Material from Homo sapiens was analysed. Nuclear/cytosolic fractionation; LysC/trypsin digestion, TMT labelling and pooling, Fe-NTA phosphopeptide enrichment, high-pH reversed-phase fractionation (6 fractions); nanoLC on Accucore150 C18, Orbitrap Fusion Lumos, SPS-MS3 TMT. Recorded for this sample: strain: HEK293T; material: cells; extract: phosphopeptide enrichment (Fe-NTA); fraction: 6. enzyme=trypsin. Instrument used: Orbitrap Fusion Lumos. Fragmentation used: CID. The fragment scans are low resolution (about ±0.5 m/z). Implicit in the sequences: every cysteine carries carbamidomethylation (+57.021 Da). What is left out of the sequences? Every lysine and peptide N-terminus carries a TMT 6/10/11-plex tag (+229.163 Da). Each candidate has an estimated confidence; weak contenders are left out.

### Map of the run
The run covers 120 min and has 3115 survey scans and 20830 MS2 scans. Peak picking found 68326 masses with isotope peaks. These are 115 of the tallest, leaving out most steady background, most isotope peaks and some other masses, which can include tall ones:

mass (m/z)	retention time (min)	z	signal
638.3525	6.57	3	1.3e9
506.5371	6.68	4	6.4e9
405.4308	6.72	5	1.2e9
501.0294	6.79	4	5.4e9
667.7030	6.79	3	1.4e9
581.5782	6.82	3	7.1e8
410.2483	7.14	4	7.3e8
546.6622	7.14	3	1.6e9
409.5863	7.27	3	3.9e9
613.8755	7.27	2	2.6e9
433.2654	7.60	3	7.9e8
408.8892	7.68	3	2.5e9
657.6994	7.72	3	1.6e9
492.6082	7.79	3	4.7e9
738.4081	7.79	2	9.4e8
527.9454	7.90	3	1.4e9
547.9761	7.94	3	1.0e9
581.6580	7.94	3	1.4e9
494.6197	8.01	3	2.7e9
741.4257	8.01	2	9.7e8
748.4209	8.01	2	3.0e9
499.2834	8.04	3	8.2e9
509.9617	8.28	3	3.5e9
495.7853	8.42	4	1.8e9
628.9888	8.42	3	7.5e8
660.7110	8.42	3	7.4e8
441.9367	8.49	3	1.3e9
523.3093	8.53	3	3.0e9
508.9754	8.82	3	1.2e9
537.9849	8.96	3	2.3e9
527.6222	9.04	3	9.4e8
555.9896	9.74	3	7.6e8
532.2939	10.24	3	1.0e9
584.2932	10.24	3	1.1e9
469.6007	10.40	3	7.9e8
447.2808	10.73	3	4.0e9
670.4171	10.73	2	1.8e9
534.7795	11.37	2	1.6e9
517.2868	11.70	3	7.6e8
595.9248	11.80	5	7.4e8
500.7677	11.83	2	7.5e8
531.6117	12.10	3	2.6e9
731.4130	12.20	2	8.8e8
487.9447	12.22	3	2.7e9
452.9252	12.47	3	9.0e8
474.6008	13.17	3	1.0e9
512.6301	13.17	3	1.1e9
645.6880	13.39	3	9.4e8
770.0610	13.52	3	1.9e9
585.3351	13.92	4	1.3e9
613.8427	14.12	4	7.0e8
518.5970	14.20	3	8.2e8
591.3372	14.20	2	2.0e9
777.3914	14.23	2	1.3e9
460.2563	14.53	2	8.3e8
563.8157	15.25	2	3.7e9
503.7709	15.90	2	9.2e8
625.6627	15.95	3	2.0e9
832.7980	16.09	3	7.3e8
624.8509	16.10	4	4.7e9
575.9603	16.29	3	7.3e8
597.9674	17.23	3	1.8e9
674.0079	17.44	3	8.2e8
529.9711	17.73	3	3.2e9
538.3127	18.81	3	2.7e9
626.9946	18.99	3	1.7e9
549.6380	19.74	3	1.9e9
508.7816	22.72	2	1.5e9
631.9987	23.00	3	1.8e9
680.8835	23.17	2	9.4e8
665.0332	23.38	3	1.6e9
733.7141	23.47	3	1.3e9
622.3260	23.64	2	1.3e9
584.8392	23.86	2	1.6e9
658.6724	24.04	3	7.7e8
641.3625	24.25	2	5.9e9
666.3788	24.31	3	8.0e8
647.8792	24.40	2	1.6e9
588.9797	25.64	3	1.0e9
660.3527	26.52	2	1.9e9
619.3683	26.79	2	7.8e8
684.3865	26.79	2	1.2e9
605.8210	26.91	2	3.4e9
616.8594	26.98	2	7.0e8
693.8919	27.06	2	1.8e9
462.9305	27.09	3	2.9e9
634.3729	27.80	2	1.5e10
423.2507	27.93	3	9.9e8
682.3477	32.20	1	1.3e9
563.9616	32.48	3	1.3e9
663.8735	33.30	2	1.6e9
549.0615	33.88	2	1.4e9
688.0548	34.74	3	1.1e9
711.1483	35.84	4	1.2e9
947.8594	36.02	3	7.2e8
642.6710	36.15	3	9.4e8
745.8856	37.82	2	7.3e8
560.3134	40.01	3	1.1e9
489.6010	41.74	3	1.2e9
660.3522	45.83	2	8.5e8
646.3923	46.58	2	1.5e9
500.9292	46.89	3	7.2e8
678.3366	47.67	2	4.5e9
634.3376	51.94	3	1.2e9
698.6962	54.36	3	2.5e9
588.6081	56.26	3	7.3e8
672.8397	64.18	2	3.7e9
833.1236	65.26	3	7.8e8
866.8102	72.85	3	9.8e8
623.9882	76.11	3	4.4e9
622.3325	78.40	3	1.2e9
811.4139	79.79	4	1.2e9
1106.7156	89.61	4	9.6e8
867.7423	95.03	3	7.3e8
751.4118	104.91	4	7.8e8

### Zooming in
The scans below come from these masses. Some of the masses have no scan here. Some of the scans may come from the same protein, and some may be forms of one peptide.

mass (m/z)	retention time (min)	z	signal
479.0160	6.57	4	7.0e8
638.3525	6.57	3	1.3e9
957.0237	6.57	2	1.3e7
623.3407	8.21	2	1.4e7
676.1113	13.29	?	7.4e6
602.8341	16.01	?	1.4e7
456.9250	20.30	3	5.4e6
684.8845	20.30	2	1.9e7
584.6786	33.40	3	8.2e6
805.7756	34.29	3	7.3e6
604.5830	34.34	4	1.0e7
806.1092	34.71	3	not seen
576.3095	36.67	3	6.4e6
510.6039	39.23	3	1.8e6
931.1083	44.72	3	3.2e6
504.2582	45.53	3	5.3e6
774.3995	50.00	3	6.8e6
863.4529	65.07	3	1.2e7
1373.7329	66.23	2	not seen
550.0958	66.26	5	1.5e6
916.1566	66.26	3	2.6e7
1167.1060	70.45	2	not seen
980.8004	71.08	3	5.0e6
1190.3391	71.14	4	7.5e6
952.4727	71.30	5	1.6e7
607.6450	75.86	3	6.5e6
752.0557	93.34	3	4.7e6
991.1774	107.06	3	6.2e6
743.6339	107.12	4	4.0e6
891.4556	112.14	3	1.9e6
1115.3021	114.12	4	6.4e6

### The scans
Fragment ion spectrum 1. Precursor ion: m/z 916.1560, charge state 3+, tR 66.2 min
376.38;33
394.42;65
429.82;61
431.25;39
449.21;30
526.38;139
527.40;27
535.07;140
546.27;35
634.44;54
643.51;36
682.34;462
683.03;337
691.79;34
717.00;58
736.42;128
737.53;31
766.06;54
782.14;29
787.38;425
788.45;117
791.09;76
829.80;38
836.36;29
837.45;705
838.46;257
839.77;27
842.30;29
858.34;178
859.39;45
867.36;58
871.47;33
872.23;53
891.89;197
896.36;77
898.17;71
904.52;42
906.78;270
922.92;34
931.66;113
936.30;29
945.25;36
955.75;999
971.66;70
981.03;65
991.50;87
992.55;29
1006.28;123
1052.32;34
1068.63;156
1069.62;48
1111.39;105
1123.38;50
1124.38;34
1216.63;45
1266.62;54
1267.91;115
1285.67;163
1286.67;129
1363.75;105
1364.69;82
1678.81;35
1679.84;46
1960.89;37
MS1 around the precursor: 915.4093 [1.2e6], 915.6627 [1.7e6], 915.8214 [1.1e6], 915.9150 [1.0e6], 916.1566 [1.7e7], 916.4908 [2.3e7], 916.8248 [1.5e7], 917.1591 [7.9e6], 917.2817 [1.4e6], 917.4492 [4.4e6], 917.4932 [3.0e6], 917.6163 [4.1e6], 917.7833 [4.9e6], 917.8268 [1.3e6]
Candidates, best first: {"GPAAPLTPGPQS[+79.9663]PPTPLAPGQEK": "99%"}
From: Deformed epidermal autoregulatory factor 1 homolog (DEAF1, O75398)
Identified fragments:
- y1, 376.38
- y5(2+), 394.42
- y6(2+), 429.82
- b4, 526.38
- b4+i, 527.40
- y8(2+), 535.07
- b12-H3PO4(2+), 643.51
- y11(2+), 682.34
- b13-H3PO4(2+), 691.79
- y12-H3PO4(2+), 717.00
- b6, 736.42
- b6+i, 737.53
- y12(2+), 766.06
- y5, 787.38
- y5+i, 788.45
- b15-H3PO4(2+), 791.09
- b7, 837.45
- b7+i, 838.46
- y6, 858.34
- y6+i, 859.39
- y15(2+) or y16-H3PO4(2+), 906.78
- b18-H3PO4(2+), 931.66
- y16(2+), 955.75
- b9, 991.50
- b9+i, 992.55
- y17(2+), 1006.28
- y8, 1068.63
- y8+i, 1069.62
- y19(2+), 1111.39
- b11, 1216.63
- y10, 1266.62
- b12-H3PO4, 1285.67
- b12-H3PO4+i, 1286.67
- y11, 1363.75
- y11+i, 1364.69
- b15, 1678.81

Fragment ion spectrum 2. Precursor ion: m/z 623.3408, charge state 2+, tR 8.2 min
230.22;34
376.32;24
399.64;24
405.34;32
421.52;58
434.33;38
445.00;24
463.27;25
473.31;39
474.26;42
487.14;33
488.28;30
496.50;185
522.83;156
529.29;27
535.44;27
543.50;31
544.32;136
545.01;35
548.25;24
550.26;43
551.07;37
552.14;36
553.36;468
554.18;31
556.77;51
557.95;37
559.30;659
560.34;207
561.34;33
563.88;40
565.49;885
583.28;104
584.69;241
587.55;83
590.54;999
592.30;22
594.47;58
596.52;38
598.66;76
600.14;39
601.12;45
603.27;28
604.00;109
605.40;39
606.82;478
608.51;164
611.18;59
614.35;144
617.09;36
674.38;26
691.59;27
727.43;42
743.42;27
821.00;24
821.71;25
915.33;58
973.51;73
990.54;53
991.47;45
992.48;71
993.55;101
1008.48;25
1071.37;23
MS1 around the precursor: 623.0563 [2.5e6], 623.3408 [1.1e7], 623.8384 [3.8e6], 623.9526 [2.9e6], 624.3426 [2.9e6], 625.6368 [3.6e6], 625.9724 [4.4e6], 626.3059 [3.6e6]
Candidates, best first: unidentified

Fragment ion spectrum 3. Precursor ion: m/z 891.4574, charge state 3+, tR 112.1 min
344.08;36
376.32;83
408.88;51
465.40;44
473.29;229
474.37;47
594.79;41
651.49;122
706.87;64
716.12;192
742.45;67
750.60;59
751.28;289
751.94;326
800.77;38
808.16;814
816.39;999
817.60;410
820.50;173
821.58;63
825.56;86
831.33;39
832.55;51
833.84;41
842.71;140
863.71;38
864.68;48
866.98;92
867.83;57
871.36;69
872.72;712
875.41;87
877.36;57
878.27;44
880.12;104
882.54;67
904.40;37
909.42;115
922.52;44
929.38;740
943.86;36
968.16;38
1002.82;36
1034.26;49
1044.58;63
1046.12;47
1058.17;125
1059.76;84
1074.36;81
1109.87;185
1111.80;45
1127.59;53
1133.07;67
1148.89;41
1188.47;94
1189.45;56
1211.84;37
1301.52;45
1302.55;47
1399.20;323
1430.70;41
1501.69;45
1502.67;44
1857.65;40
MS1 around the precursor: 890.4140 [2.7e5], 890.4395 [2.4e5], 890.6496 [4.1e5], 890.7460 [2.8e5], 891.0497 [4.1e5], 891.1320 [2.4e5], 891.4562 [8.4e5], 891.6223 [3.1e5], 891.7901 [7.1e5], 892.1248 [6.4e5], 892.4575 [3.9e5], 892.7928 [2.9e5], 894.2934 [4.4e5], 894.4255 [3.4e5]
Candidates, best first: {"EYFGEFGEIEAIELPMDPK": "99%"}
From: Heterogeneous nuclear ribonucleoprotein A/B (HNRNPAB, Q99729)
Identified fragments:
- y1, 376.32
- y5(2+), 408.88
- y6(2+), 465.40
- y2, 473.29
- y2+i, 474.37
- b9(2+), 651.49
- b10-H2O(2+), 706.87
- b10(2+), 716.12
- b11-H2O(2+), 742.45
- b11(2+), 751.28
- b12(2+), 808.16
- y5, 816.39
- b13(2+), 872.72
- y14(2+), 909.42
- y6, 929.38
- b8, 1188.47
- b8+i, 1189.45
- b9, 1301.52
- b10, 1430.70
- b11, 1501.69
- b11+i, 1502.67

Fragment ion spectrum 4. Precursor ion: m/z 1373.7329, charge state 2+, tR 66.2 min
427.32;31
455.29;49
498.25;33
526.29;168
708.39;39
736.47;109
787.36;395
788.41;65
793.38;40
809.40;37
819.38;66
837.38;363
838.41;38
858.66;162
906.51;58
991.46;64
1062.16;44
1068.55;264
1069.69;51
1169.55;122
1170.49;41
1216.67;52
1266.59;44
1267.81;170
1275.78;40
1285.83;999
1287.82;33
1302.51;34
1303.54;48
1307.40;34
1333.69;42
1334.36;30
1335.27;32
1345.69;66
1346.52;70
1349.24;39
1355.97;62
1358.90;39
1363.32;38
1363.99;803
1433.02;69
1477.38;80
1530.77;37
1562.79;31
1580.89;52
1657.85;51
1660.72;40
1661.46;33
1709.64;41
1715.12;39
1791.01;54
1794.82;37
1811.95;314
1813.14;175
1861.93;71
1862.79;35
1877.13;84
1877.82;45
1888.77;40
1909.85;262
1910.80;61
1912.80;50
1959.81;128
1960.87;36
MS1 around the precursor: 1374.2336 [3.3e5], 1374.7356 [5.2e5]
Same neutral mass as scan 1, in a different charge state and at about the same time. Shared peaks include scan 1's b4, b6, b7, b9, b11, y5, y8 and y10.
Candidates, best first: {"GPAAPLTPGPQS[+79.9663]PPTPLAPGQEK": "95%"}
From: Deformed epidermal autoregulatory factor 1 homolog (DEAF1, O75398)
Identified fragments:
- a3, 427.32
- b3, 455.29
- a4, 498.25
- b4, 526.29
- a6, 708.39
- b6, 736.47
- y5, 787.36
- y5+i, 788.41
- a7, 809.40
- b7-H2O, 819.38
- b7, 837.38
- b7+i, 838.41
- b9, 991.46
- y19-H3PO4(2+), 1062.16
- y8, 1068.55
- y8+i, 1069.69
- y9, 1169.55
- y9+i, 1170.49
- b11, 1216.67
- y10, 1266.59
- b12-H3PO4, 1285.83
- y11-H2O, 1345.69
- y12, 1530.77
- b15-H3PO4, 1580.89
- y14-H3PO4, 1657.85
- b15-H2O, 1660.72
- b17-H3PO4, 1791.01
- y15-H2O, 1794.82
- y16-H3PO4, 1811.95
- y16-H3PO4+i, 1813.14
- b18-H3PO4, 1861.93
- b18-H3PO4+i, 1862.79
- b17, 1888.77
- y16, 1909.85
- y16+i, 1910.80
- b18, 1959.81
- b18+i, 1960.87

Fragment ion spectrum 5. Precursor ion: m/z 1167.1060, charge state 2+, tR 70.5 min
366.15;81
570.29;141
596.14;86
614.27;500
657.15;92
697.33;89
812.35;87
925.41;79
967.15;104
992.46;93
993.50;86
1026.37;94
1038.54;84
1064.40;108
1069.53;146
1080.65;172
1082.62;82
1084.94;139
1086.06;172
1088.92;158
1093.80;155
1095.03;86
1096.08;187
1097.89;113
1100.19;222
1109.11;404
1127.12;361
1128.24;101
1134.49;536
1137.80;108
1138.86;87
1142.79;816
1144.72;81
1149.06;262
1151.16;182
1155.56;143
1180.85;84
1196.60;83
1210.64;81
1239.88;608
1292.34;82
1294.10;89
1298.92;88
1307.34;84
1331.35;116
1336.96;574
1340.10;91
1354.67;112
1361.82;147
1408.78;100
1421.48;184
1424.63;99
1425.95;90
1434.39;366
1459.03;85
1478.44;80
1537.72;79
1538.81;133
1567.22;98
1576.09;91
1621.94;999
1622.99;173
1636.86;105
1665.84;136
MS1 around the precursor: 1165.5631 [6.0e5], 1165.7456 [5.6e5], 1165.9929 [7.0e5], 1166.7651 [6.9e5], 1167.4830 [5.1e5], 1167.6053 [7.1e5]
Candidates, best first: {"GLGLGANLTEAQALT[+79.9663]PTGPSR": "95%"}
From: G-patch domain and KOW motifs-containing protein (GPKOW, Q92917)
Identified fragments:
- b4, 570.29
- y6, 614.27
- y7-H3PO4, 697.33
- b7, 812.35
- b8, 925.41
- b9, 1026.37
- y11-H3PO4, 1080.65
- b10, 1155.56
- y12, 1307.34
- b12, 1354.67
- b13-NH3 or y13, 1408.78
- y15-H3PO4, 1537.72
- b14, 1538.81
- b15-H3PO4, 1621.94
- b15-H3PO4+i, 1622.99
- y17-H3PO4, 1665.84

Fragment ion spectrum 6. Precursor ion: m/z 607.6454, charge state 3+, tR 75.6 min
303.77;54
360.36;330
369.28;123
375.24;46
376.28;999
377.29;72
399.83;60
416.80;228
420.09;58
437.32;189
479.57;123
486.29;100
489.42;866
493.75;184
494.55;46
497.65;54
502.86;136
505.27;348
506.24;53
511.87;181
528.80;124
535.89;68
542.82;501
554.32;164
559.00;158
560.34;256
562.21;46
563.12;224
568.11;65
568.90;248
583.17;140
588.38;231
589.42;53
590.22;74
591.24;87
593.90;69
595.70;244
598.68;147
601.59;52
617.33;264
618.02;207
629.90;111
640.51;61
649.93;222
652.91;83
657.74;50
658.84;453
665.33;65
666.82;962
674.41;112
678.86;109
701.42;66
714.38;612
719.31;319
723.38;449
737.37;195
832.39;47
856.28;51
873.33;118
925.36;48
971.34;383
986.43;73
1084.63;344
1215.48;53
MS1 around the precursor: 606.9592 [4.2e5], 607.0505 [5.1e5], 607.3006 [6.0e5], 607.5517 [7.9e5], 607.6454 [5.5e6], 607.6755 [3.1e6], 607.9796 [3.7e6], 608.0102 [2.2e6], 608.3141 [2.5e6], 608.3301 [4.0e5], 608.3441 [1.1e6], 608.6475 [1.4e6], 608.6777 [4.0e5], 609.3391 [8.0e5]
Candidates, best first: {"LFGS[+79.9663]QEIMTEK": "99%"}
From: Histone acetyltransferase KAT6A (KAT6A, Q92794)
Identified fragments:
- y3(2+), 303.77
- y4(2+), 369.28
- y1, 376.28
- y1+i, 377.29
- y5-H2O(2+), 416.80
- b6-H3PO4(2+), 437.32
- b6(2+), 486.29
- b7-H3PO4(2+), 493.75
- y2, 505.27
- y2+i, 506.24
- b7(2+), 542.82
- y7(2+), 554.32
- y3-H2O, 588.38
- prec-H2O(3+), 601.59
- y9-H3PO4(2+), 617.33
- b9-H2O(2+), 649.93
- b9(2+), 658.84
- b10-H3PO4(2+), 674.41
- b4, 714.38
- b10(2+), 723.38
- y4, 737.37
- b6, 971.34
- b7, 1084.63
- b8, 1215.48

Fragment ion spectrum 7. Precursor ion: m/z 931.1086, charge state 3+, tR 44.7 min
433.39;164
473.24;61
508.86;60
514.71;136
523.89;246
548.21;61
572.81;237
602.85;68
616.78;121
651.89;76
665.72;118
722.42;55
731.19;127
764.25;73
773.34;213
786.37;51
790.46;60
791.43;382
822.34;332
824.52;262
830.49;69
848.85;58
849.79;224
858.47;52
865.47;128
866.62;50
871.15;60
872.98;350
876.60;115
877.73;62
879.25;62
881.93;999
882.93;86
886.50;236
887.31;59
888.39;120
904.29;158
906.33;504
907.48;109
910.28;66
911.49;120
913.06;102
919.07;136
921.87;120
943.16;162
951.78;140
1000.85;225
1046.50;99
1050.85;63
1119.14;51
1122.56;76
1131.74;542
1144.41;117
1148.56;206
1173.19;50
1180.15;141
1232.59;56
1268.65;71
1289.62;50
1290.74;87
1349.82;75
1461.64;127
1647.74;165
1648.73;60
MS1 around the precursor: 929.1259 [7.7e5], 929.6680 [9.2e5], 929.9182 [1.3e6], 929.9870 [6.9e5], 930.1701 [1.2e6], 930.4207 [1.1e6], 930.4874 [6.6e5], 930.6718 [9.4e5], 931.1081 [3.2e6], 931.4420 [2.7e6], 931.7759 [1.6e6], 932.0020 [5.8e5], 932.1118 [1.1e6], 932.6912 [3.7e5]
Candidates, best first: {"KSS[+79.9663]TSDWPTDNQDGWDGK": "30%", "KS[+79.9663]STSDWPTDNQDGWDGK": "25%", "KSSTS[+79.9663]DWPTDNQDGWDGK": "25%", "KSST[+79.9663]SDWPTDNQDGWDGK": "20%"}
From: Histone acetyltransferase KAT6A (KAT6A, Q92794)
Identified fragments (first sequence):
- y2, 433.39
- b6-H3PO4(2+), 523.89
- y3, 548.21
- b6(2+), 572.81
- b7-H3PO4(2+), 616.78
- b7(2+) or b8-H3PO4(2+), 665.72
- y11-H2O(2+), 722.42
- y11(2+), 731.19
- b10-H3PO4(2+) or y5-H2O, 773.34
- y5, 791.43
- b10(2+), 822.34
- y12(2+), 824.52
- b11-H3PO4(2+), 830.49
- y13-H2O(2+), 872.98
- b11(2+), 879.25
- y13(2+), 881.93
- y6-H2O, 888.39
- y6, 906.33
- y6+i, 907.48
- b13(2+), 1000.85
- b6-H3PO4, 1046.50
- b15(2+), 1122.56
- b6, 1144.41
- y8, 1148.56
- b16(2+), 1180.15
- b7-H3PO4, 1232.59
- y11, 1461.64
- y12, 1647.74
- y12+i, 1648.73

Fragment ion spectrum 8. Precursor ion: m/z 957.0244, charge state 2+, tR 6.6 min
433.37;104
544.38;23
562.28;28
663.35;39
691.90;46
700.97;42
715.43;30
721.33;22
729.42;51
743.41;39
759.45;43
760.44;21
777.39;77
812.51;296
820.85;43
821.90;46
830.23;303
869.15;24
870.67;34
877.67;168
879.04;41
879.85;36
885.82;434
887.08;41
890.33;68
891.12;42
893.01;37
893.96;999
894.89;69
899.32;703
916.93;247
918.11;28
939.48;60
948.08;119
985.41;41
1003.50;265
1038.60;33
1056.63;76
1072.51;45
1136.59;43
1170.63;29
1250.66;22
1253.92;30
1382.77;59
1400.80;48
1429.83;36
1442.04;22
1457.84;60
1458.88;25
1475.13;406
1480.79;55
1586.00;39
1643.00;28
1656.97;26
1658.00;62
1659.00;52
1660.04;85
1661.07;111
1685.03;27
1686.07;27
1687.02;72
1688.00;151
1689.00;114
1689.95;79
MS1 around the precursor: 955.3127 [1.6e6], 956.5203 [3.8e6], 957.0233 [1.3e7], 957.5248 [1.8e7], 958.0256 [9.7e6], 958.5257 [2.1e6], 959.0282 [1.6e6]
Candidates, best first: {"RKS[+79.9663]PENTEGK": "99%"}
From: High mobility group nucleosome-binding domain-containing protein 3 (HMGN3, Q15651)
Identified fragments:
- y2, 433.37
- y3-H2O, 544.38
- y3, 562.28
- y4, 663.35
- b8-H3PO4(2+), 691.90
- b2, 743.41
- y5-H2O, 759.45
- y5, 777.39
- b3-H3PO4, 812.51
- prec-H2O(2+), 948.08
- y7-H2O, 985.41
- y7, 1003.50
- b5-H3PO4, 1038.60
- y8-H3PO4, 1072.51
- b5, 1136.59
- y8, 1170.63
- b6, 1250.66
- b8-H3PO4, 1382.77
- y9-H3PO4, 1429.83
- b8, 1480.79

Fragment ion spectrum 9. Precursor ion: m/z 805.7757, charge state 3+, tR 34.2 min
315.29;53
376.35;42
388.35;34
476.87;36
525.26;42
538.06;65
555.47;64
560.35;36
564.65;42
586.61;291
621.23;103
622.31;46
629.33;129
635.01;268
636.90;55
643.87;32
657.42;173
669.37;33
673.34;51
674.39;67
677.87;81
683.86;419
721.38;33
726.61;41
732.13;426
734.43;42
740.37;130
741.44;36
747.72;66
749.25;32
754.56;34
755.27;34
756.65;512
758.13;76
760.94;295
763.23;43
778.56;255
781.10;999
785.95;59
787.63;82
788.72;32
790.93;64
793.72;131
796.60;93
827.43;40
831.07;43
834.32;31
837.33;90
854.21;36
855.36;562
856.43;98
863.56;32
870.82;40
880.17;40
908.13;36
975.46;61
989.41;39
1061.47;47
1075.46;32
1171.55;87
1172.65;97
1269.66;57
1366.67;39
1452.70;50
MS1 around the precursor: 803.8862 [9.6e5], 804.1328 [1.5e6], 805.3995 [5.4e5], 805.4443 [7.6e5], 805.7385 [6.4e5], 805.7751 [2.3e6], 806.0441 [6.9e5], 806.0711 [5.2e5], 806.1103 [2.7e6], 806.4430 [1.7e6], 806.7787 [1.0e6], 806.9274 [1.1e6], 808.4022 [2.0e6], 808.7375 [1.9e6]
Candidates, best first: {"SAPTAPTPPPPPPPAT[+79.9663]PRK": "99%"}
From: Zinc finger MYM-type protein 3 (ZMYM3, Q14202)
Identified fragments:
- y3(2+), 315.29
- y1, 376.35
- b2, 388.35
- b9(2+), 525.26
- y3, 629.33
- y10-H3PO4(2+), 635.01
- b5, 657.42
- y10(2+), 683.86
- y12-H3PO4(2+) or y11(2+), 732.13
- b6, 754.56
- y12(2+), 781.10
- y14-H3PO4(2+), 831.07
- b7-H2O, 837.33
- b7, 855.36
- b7+i, 856.43
- y5-H2O, 863.56
- y14(2+), 880.17
- y7, 1075.46
- y8, 1172.65
- y9, 1269.66
- y10, 1366.67

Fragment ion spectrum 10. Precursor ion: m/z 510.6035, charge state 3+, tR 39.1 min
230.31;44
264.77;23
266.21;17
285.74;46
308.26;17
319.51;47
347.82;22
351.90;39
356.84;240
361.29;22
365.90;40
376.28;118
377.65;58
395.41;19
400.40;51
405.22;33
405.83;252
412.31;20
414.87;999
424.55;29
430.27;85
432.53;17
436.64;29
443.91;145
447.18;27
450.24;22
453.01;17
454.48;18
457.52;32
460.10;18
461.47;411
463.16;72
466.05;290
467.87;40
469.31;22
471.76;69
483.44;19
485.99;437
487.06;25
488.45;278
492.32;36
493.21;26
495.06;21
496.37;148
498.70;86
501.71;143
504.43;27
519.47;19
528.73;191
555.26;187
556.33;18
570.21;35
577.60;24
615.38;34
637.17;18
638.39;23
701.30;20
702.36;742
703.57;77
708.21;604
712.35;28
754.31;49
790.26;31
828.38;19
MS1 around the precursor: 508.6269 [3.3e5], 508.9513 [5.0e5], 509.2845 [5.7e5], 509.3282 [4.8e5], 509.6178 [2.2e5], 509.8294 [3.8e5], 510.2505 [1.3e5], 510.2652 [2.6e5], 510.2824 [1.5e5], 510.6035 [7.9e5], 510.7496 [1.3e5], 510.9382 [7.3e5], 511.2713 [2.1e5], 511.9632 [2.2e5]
Candidates, best first: no peptide assigned

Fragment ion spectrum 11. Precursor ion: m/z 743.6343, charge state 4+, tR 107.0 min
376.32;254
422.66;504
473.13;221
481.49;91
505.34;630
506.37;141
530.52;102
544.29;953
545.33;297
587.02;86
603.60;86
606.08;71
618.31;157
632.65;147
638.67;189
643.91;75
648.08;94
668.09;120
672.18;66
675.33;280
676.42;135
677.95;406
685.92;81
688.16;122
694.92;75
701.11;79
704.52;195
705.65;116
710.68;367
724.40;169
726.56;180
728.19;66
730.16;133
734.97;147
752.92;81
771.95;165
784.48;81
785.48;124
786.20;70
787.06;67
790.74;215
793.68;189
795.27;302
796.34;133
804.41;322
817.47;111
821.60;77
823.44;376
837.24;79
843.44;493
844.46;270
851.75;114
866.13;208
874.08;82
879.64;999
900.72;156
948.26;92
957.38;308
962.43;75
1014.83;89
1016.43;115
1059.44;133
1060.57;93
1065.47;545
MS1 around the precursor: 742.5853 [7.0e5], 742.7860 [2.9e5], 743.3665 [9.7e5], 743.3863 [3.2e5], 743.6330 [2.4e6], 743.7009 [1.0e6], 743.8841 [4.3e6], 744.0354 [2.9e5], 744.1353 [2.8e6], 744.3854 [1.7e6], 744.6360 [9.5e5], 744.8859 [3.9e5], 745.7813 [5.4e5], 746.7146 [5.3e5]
Candidates, best first: {"GWAPPGPS[+79.9663]PSSGALDLLDTPAGLEK": "60%", "GWAPPGPSPSS[+79.9663]GALDLLDTPAGLEK": "20%", "GWAPPGPSPS[+79.9663]SGALDLLDTPAGLEK": "20%"}
From: Zinc finger MYM-type protein 3 (ZMYM3, Q14202)
Identified fragments (first sequence):
- y1, 376.32
- b2, 473.13
- y2, 505.34
- y2+i, 506.37
- b3, 544.29
- b3+i, 545.33
- y3, 618.31
- y4, 675.33
- y4+i, 676.42
- y11(2+), 701.11
- b13(2+), 730.16
- b14(2+), 786.20
- b6, 795.27
- b6+i, 796.34
- y14(2+), 821.60
- y6, 843.44
- y6+i, 844.46
- b16(2+), 900.72
- y17(2+) or b17(2+), 957.38
- y8 or b8, 1059.44
- b19(2+), 1065.47

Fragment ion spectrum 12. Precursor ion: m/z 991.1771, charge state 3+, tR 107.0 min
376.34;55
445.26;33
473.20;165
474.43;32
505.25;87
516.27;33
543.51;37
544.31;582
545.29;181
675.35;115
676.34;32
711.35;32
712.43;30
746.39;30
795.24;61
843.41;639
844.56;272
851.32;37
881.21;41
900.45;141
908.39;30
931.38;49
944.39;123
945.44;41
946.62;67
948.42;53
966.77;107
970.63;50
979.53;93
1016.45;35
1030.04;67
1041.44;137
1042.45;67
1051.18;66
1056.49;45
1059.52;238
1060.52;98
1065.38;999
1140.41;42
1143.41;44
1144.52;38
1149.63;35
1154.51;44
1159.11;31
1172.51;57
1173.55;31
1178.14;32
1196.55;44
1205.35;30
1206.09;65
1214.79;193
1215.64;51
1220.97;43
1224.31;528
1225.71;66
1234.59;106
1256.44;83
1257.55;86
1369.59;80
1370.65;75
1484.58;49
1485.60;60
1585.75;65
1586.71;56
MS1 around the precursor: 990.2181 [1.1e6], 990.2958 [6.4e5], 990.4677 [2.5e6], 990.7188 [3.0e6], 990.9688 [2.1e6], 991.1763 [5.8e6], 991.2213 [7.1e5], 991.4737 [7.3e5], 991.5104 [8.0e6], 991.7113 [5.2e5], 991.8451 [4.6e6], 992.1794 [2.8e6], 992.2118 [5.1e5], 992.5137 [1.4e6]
Candidates, best first: {"GWAPPGPSPS[+79.9663]SGALDLLDTPAGLEK": "40%", "GWAPPGPSPSS[+79.9663]GALDLLDTPAGLEK": "40%", "GWAPPGPS[+79.9663]PSSGALDLLDTPAGLEK": "20%"}
From: Zinc finger MYM-type protein 3 (ZMYM3, Q14202)
Identified fragments (first sequence):
- y1, 376.34
- a2, 445.26
- b2, 473.20
- y2, 505.25
- a3, 516.27
- b3, 544.31
- b3+i, 545.29
- y4, 675.35
- y4+i, 676.34
- y5, 746.39
- y6, 843.41
- y6+i, 844.56
- b16-H3PO4(2+), 851.32
- b16(2+), 900.45
- y7, 944.39
- y7+i, 945.44
- b8, 979.53
- y8-H2O, 1041.44
- y8, 1059.52
- y8+i, 1060.52
- b19(2+), 1065.38
- y9-H2O, 1154.51
- y9, 1172.51
- y9+i, 1173.55
- y22(2+), 1214.79
- b23(2+), 1234.59
- b12-H2O, 1369.59
- b12-H2O+i, 1370.65

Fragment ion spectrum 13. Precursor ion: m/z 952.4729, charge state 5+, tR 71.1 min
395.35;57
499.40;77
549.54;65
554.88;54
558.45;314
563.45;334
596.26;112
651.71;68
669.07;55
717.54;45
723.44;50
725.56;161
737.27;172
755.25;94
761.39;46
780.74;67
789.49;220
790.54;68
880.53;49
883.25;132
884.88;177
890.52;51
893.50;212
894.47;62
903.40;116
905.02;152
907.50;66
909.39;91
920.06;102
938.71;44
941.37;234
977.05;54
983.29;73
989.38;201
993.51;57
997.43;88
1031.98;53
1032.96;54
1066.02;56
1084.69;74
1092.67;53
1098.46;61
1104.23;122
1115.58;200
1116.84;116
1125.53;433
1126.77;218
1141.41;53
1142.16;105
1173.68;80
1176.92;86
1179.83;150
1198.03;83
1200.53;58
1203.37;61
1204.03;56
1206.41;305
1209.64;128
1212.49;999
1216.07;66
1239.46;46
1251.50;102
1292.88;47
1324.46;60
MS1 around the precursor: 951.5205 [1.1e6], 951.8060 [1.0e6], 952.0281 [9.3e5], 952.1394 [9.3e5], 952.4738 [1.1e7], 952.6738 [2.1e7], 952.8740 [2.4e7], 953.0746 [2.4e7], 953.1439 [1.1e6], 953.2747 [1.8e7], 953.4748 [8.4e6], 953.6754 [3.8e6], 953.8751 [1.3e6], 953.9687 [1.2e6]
Candidates, best first: {"FYSQQNQPNLDTQSGPESLLNSQS[+79.9663]PESKPQTPSQTK": "85%", "FYSQQNQPNLDTQSGPESLLNS[+79.9663]QSPESKPQTPSQTK": "5%"}
From: Zinc finger MYM-type protein 3 (ZMYM3, Q14202)
Identified fragments (first sequence):
- y5(2+), 395.35
- y8(2+), 558.45
- b7(2+), 563.45
- b10(2+), 725.56
- b4-H2O or y9(2+), 737.27
- b4, 755.25
- y5, 789.49
- y5+i, 790.54
- b5, 883.25
- y6, 890.52
- y12(2+), 893.50
- y13(2+), 977.05
- y23(3+), 989.38
- b6, 997.43
- y15(2+), 1084.69
- y16-H3PO4(2+), 1092.67
- y26(3+), 1104.23
- y8, 1115.58
- b7, 1125.53
- b19-H2O(2+) or y28-H2O(3+), 1173.68
- y28(3+), 1179.83
- y17(2+), 1198.03

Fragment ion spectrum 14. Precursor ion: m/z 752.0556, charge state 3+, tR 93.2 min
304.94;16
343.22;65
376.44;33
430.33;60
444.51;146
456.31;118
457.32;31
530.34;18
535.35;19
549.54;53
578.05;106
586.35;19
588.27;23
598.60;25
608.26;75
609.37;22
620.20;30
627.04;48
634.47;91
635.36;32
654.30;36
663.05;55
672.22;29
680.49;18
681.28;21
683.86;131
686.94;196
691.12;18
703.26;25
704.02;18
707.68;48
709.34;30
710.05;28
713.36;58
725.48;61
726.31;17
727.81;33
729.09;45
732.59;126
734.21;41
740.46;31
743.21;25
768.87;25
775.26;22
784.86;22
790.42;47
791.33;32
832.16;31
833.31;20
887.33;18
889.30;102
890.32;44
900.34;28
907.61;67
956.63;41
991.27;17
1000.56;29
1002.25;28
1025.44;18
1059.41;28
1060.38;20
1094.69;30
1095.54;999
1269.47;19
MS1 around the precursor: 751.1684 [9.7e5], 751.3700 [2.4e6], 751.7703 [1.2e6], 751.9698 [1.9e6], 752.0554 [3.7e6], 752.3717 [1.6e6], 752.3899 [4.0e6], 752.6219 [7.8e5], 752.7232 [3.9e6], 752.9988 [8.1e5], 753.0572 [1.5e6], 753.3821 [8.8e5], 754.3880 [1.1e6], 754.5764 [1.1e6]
Candidates, best first: {"LMNVLSLCGPES[+79.9663]GLPK picked at isotope +1": "60%"}
From: Protein furry homolog-like (FRYL, O94915), if the peptide is right
Identified fragments:
- b1, 343.22
- y1, 376.44
- b6(2+), 444.51
- b2-H2O or y2-NH3, 456.31
- b3, 588.27
- y10(2+), 683.86
- b7, 1000.56

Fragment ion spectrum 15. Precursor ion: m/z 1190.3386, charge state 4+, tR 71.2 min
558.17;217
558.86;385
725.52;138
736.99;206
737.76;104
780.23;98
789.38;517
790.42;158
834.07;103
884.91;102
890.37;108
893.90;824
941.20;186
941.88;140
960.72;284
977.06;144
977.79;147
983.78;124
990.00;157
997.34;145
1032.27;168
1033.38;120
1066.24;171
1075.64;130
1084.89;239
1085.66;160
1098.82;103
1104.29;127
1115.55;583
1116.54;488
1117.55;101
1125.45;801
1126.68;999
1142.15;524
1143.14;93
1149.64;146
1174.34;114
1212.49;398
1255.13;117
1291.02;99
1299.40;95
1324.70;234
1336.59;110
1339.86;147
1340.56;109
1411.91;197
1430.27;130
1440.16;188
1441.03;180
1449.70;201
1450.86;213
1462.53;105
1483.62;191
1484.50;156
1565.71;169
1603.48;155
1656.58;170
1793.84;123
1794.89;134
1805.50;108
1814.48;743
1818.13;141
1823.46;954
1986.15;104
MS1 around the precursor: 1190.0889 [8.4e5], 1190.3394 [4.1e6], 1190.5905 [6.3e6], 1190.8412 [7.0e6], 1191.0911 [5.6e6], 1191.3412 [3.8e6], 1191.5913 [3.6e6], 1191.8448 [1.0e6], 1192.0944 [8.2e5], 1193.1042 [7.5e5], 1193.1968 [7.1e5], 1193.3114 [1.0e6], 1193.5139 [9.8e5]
Same neutral mass as scan 13, in a different charge state and at about the same time. Recurring here: that scan's b6, b7, b10(2+), y5, y6, y8, y12(2+) and y13(2+).
Candidates, best first: {"FYSQQNQPNLDTQSGPESLLNSQS[+79.9663]PESKPQTPSQTK": "80%"}
From: Zinc finger MYM-type protein 3 (ZMYM3, Q14202), if the peptide is right
Identified fragments:
- b10(2+), 725.52
- y9(2+), 736.99
- y5, 789.38
- y5+i, 790.42
- y6, 890.37
- y12(2+), 893.90
- y21(3+) or b14(2+), 941.20
- y13(2+), 977.06
- b6, 997.34
- y8, 1115.55
- y8+i, 1116.54
- b7, 1125.45
- b9, 1336.59
- b22(2+), 1339.86
- y22(2+), 1440.16
- b10, 1449.70
- b10+i, 1450.86
- y23(2+), 1483.62
- b13, 1793.84
- b13+i, 1794.89

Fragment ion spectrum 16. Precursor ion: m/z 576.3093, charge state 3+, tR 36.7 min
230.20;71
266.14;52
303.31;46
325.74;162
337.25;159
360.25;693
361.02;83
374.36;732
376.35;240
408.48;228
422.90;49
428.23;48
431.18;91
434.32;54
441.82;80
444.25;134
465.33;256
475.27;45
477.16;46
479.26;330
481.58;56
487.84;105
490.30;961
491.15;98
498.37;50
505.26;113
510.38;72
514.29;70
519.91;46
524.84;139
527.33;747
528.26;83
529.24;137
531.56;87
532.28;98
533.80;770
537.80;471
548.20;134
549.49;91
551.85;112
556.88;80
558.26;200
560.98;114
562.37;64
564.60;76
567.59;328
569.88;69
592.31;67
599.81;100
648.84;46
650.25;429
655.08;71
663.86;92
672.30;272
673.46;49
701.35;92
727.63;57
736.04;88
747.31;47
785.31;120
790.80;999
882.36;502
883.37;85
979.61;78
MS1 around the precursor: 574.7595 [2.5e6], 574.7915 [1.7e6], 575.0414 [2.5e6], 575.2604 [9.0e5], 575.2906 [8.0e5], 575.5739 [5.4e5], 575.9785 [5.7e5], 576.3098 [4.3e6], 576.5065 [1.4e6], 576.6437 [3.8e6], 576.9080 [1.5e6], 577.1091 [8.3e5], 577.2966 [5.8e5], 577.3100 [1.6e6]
Candidates, best first: {"TLHS[+79.9663]PPLQLQQR": "95%"}
From: Inositol hexakisphosphate and diphosphoinositol-pentakisphosphate kinase 1 (PPIP5K1, Q6PFW1)
Identified fragments:
- b4-H3PO4(2+), 325.74
- b5-H3PO4(2+), 374.36
- y3, 431.18
- y7(2+), 441.82
- b2, 444.25
- b7-H3PO4(2+), 479.26
- y8(2+), 490.30
- y9-H3PO4(2+), 524.84
- b8(2+), 592.31
- b9-H3PO4(2+), 599.81
- b9(2+), 648.84
- b4-H3PO4, 650.25
- b10-H3PO4(2+), 663.86
- y5, 672.30
- y5+i, 673.46
- b5-H3PO4, 747.31
- y6, 785.31
- y7, 882.36
- y7+i, 883.37
- y8, 979.61

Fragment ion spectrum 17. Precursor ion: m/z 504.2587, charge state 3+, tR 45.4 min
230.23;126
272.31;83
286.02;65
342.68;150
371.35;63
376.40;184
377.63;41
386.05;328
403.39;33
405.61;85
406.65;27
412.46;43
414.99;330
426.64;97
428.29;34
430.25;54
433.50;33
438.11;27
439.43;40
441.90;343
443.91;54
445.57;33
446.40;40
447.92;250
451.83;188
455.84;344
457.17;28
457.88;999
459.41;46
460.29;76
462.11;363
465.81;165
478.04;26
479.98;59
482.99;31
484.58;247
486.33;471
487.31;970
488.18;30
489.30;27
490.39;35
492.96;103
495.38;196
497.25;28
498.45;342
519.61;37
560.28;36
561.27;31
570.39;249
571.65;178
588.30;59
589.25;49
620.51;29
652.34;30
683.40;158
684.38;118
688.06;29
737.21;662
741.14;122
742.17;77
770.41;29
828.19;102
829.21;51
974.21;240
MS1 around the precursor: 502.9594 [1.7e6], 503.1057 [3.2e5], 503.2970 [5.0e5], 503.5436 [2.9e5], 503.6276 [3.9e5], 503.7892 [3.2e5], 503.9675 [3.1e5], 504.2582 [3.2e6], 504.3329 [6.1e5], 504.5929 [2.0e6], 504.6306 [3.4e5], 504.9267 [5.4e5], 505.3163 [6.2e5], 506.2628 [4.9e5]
Candidates, best first: {"IVQIS[+79.9663]GNSMPR": "50%", "IVQISGNS[+79.9663]MPR": "45%"}
From: SAFB-like transcription modulator (SLTM, Q9NWH9)
Identified fragments (first sequence):
- y2, 272.31
- y7-H2O(2+) or b6-H3PO4(2+), 405.61
- y7(2+), 414.99
- b7-H3PO4(2+) or y8-H2O(2+), 462.11
- y9-H3PO4(2+), 486.33
- y4, 490.39
- prec-H2O(3+), 498.45
- b3, 570.39
- b9-H3PO4(2+), 571.65
- b4, 683.40
- y7, 828.19
- y7+i, 829.21

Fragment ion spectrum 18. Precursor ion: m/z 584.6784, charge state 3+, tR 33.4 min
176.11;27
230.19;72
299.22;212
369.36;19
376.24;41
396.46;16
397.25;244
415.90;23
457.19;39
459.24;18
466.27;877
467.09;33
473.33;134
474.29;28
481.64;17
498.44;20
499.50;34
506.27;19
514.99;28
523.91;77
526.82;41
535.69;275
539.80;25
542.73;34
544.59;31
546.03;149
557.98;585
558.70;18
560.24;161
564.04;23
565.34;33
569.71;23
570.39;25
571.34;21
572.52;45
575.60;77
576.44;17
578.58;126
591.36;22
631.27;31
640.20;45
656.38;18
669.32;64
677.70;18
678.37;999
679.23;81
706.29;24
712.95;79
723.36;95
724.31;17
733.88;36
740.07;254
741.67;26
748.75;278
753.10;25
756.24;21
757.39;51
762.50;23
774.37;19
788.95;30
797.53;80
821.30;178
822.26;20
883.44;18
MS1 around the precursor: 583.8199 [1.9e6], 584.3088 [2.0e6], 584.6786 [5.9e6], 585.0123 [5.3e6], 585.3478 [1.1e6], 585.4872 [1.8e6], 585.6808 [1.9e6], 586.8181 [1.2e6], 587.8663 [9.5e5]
Candidates, best first: {"S[+79.9663]PVLDTKPK": "99%"}
From: Chloride channel CLIC-like protein 1 (CLCC1, Q96S66)
Identified fragments:
- y1, 376.24
- b1, 397.25
- y4(2+) or a2, 466.27
- y2, 473.33
- y2+i, 474.29
- y5(2+), 523.91
- a3, 565.34
- prec-H2O(3+), 578.58
- b7-H3PO4(2+), 591.36
- y8(2+), 678.37
- b4, 706.29
- b5-H3PO4, 723.36
- b5-H3PO4+i, 724.31
- b5, 821.30
- b5+i, 822.26

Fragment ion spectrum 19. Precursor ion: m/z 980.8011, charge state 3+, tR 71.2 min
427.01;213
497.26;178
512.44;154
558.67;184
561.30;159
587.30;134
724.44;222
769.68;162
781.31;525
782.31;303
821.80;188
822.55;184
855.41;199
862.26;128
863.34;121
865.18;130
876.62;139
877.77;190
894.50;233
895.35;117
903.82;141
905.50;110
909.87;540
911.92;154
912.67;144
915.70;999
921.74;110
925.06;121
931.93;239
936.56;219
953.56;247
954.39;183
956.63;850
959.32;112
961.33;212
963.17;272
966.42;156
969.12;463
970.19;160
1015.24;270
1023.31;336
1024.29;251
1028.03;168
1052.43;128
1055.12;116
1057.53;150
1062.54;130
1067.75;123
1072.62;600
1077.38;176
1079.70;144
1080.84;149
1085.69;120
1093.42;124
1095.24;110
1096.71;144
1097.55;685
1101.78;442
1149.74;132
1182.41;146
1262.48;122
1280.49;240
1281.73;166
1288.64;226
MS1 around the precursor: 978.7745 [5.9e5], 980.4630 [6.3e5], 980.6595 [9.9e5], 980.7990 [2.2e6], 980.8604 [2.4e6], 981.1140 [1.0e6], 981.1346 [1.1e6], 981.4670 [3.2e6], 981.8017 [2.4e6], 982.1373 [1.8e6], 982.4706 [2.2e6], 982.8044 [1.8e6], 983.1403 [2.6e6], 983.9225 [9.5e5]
Candidates, best first: {"ST[+79.9663]GQLNLSTSPINSSSYLGYNSNAR": "35%", "S[+79.9663]TGQLNLSTSPINSSSYLGYNSNAR": "30%", "STGQLNLSTS[+79.9663]PINSSSYLGYNSNAR": "15%"}
From: Protein furry homolog-like (FRYL, O94915), if the peptide is right
Identified fragments (first sequence):
- y5, 561.30
- y6, 724.44
- y7, 781.31
- y7+i, 782.31
- y15(2+), 821.80
- b14(2+), 855.41
- y8, 894.50
- y8+i, 895.35
- y17(2+), 915.70
- y18(2+), 959.32
- y9, 1057.53
- b18(2+), 1080.84

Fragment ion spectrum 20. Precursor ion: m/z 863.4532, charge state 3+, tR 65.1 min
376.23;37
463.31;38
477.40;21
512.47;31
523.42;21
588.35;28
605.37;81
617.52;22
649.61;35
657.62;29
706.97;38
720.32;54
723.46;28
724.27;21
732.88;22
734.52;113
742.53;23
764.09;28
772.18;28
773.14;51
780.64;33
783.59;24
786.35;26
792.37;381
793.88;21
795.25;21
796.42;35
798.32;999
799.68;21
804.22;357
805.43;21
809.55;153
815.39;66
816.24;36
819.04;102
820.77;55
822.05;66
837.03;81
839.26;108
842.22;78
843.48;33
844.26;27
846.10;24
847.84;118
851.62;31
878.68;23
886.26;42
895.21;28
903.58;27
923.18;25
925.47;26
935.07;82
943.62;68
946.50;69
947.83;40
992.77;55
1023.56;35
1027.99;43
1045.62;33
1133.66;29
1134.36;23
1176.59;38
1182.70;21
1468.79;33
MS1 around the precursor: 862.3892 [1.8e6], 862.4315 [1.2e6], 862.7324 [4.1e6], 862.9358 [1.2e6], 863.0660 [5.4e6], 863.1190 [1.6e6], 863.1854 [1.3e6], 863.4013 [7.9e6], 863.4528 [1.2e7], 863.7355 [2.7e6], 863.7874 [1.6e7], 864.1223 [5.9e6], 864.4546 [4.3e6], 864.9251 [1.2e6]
Candidates, best first: {"ISS[+79.9663]KS[+79.9663]PGHMVILDQTK": "50%", "IS[+79.9663]SKS[+79.9663]PGHMVILDQTK": "40%", "IS[+79.9663]S[+79.9663]KSPGHMVILDQTK": "5%"}
From: SAFB-like transcription modulator (SLTM, Q9NWH9)
Identified fragments (first sequence):
- y1, 376.23
- y2, 477.40
- b5-H3PO4(2+), 512.47
- y3, 605.37
- b8(2+), 706.97
- y4, 720.32
- b9-H3PO4(2+), 723.46
- y11(2+), 734.52
- b10-H3PO4(2+), 773.14
- y5-H2O, 815.39
- y5-H2O+i, 816.24
- b10(2+), 822.05
- b12-H3PO4(2+), 886.26
- b12(2+), 935.07
- b13-H3PO4(2+), 943.62
- y6, 946.50
- b5-H3PO4, 1023.56
- y7, 1045.62
- y8, 1176.59

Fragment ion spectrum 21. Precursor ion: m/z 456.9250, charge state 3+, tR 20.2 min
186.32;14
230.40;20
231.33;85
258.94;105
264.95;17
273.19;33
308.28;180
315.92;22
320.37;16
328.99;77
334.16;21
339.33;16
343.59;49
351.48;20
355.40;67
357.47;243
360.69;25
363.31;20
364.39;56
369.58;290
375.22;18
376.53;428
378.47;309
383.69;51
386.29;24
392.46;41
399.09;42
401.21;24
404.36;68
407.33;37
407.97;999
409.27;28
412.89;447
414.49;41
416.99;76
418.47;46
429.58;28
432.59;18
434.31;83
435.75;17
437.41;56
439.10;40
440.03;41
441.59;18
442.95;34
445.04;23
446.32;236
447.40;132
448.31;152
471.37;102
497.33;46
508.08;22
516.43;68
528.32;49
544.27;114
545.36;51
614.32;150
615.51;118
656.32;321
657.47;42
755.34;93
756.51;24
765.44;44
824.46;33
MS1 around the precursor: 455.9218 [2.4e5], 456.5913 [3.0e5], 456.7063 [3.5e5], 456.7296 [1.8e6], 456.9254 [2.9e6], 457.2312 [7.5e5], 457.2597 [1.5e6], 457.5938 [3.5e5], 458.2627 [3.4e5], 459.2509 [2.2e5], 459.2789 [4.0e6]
Candidates, best first: {"LQGQVS[+79.9663]AK": "99%"}
From: Kinesin-like protein KIF20A (KIF20A, O95235)
Identified fragments:
- y3-H3PO4(2+), 258.94
- y4(2+), 357.47
- b5-H2O(2+), 369.58
- y1, 376.53
- b5(2+), 378.47
- b6-H3PO4(2+), 412.89
- b7-H3PO4(2+), 448.31
- b2, 471.37
- y3-H3PO4, 516.43
- b3, 528.32
- y3, 614.32
- b4, 656.32
- b4+i, 657.47
- b5, 755.34
- b5+i, 756.51

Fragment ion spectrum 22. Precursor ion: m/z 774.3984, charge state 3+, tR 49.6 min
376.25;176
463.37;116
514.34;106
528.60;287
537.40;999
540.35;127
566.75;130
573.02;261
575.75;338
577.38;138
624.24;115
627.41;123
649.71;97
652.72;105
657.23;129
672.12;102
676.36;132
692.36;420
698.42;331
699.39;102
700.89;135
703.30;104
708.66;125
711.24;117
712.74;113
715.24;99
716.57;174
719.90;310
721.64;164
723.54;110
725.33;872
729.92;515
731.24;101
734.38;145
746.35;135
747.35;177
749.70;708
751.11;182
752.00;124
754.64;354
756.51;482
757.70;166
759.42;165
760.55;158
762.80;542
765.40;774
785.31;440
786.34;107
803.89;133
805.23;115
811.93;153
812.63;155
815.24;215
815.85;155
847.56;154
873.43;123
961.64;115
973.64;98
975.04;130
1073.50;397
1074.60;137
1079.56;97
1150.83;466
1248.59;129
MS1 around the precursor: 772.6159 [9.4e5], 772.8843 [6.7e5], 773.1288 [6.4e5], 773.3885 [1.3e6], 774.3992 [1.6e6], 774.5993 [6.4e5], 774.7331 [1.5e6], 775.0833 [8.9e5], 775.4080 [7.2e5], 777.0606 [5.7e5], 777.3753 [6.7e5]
Candidates, best first: {"NGILAS[+79.9663]PQSAPGNLDNSK": "80%", "NGILASPQS[+79.9663]APGNLDNSK": "20%"}
From: Isoform 2 of Sodium bicarbonate cotransporter 3 (SLC4A7, Q9Y6M7-2) (or a close relative)
Identified fragments (first sequence):
- y1, 376.25
- y2, 463.37
- b3, 514.34
- y8(2+), 537.40
- b9-H3PO4(2+), 540.35
- y9(2+), 573.02
- b10-H3PO4(2+), 575.75
- y3, 577.38
- b4, 627.41
- y4, 692.36
- b5, 698.42
- b5+i, 699.39
- y13(2+), 812.63
- b17(2+), 973.64
- y8, 1073.50
- y8+i, 1074.60
- b9-H3PO4, 1079.56
- b10, 1248.59

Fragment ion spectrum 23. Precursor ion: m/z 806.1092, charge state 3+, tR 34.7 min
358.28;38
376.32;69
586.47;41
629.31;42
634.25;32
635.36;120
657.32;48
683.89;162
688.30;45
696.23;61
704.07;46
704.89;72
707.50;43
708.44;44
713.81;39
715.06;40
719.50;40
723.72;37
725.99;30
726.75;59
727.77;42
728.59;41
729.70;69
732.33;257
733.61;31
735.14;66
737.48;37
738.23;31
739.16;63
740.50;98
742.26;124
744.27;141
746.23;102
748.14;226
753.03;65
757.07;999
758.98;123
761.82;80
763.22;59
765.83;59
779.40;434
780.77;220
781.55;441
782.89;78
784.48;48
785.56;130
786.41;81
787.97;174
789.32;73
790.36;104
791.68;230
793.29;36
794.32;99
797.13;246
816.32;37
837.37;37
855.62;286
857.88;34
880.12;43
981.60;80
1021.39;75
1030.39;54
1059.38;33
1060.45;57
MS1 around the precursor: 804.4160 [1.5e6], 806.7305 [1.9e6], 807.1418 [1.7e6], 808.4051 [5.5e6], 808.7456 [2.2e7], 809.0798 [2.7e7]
Candidates, best first: {"SAPTAPTPPPPPPPAT[+79.9663]PRK picked at isotope +1": "95%"}
From: Zinc finger MYM-type protein 3 (ZMYM3, Q14202)
Identified fragments:
- y1-H2O, 358.28
- y1, 376.32
- y9(2+), 635.36
- b5, 657.32
- y10(2+), 683.89
- y11(2+) or y12-H3PO4(2+), 732.33
- b14-H2O(2+), 758.98
- y12(2+), 780.77
- b7, 855.62
- y14(2+), 880.12

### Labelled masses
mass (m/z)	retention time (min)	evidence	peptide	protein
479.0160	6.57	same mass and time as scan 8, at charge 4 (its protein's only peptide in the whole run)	RKS[+79.9663]PENTEGK	HMGN3 (rests on one peptide)
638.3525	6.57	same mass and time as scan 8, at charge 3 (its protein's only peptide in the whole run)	RKS[+79.9663]PENTEGK	HMGN3 (rests on one peptide)
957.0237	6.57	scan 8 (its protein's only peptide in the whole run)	RKS[+79.9663]PENTEGK	HMGN3 (rests on one peptide)
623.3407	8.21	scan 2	unknown	-
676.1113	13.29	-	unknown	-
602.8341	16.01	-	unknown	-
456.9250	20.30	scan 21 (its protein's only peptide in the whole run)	LQGQVS[+79.9663]AK	KIF20A (rests on one peptide)
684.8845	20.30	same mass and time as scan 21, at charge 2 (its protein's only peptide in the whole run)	LQGQVS[+79.9663]AK	KIF20A (rests on one peptide)
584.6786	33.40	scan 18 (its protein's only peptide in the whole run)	S[+79.9663]PVLDTKPK	CLCC1 (rests on one peptide)
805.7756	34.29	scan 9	SAPTAPTPPPPPPPAT[+79.9663]PRK	ZMYM3
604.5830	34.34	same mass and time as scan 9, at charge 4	SAPTAPTPPPPPPPAT[+79.9663]PRK	ZMYM3
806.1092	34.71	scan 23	SAPTAPTPPPPPPPAT[+79.9663]PRK picked at isotope +1	ZMYM3
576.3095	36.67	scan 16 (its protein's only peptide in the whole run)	TLHS[+79.9663]PPLQLQQR	PPIP5K1 (rests on one peptide)
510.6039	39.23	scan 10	unknown	-
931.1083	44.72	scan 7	KSS[+79.9663]TSDWPTDNQDGWDGK (site uncertain)	KAT6A
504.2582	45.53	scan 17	IVQIS[+79.9663]GNSMPR (site uncertain)	SLTM
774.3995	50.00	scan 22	NGILAS[+79.9663]PQSAPGNLDNSK (site uncertain)	SLC4A7 (or a close relative)
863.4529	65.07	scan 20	ISS[+79.9663]KS[+79.9663]PGHMVILDQTK (site uncertain)	SLTM
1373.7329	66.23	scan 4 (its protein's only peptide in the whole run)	GPAAPLTPGPQS[+79.9663]PPTPLAPGQEK	DEAF1 (rests on one peptide)
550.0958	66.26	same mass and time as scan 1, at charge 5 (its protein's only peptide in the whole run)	GPAAPLTPGPQS[+79.9663]PPTPLAPGQEK	DEAF1 (rests on one peptide)
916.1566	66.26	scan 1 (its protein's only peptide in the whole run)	GPAAPLTPGPQS[+79.9663]PPTPLAPGQEK	DEAF1 (rests on one peptide)
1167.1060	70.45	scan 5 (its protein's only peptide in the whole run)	GLGLGANLTEAQALT[+79.9663]PTGPSR	GPKOW (rests on one peptide)
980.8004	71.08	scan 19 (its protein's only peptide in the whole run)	ST[+79.9663]GQLNLSTSPINSSSYLGYNSNAR (only a guess)	FRYL, if the peptide is right (rests on one peptide)
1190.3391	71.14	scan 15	FYSQQNQPNLDTQSGPESLLNSQS[+79.9663]PESKPQTPSQTK (uncertain)	ZMYM3, if the peptide is right
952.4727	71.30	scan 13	FYSQQNQPNLDTQSGPESLLNSQS[+79.9663]PESKPQTPSQTK (site uncertain)	ZMYM3
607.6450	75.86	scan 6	LFGS[+79.9663]QEIMTEK	KAT6A
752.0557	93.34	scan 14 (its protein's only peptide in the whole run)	LMNVLSLCGPES[+79.9663]GLPK picked at isotope +1 (uncertain)	FRYL, if the peptide is right (rests on one peptide)
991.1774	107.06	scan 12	GWAPPGPSPS[+79.9663]SGALDLLDTPAGLEK (site uncertain)	ZMYM3
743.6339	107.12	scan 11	GWAPPGPS[+79.9663]PSSGALDLLDTPAGLEK (site uncertain)	ZMYM3
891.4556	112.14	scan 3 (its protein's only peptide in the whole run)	EYFGEFGEIEAIELPMDPK	HNRNPAB (rests on one peptide)
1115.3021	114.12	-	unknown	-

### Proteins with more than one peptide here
- Scans 6 and 7: 2 peptides of Histone acetyltransferase KAT6A (KAT6A, Q92794). These scans cover residues 446-463 and 470-480 of its 2004 residues.
- Scans 9, 11, 12, 13 and 23: 3 peptides of Zinc finger MYM-type protein 3 (ZMYM3, Q14202). These scans cover residues 44-68, 751-786 and 811-829 of its 1370 residues. Scan 15 may belong here too.
- Scans 17 and 20: 2 peptides of SAFB-like transcription modulator (SLTM, Q9NWH9). These scans cover residues 549-564 and 1007-1017 of its 1034 residues.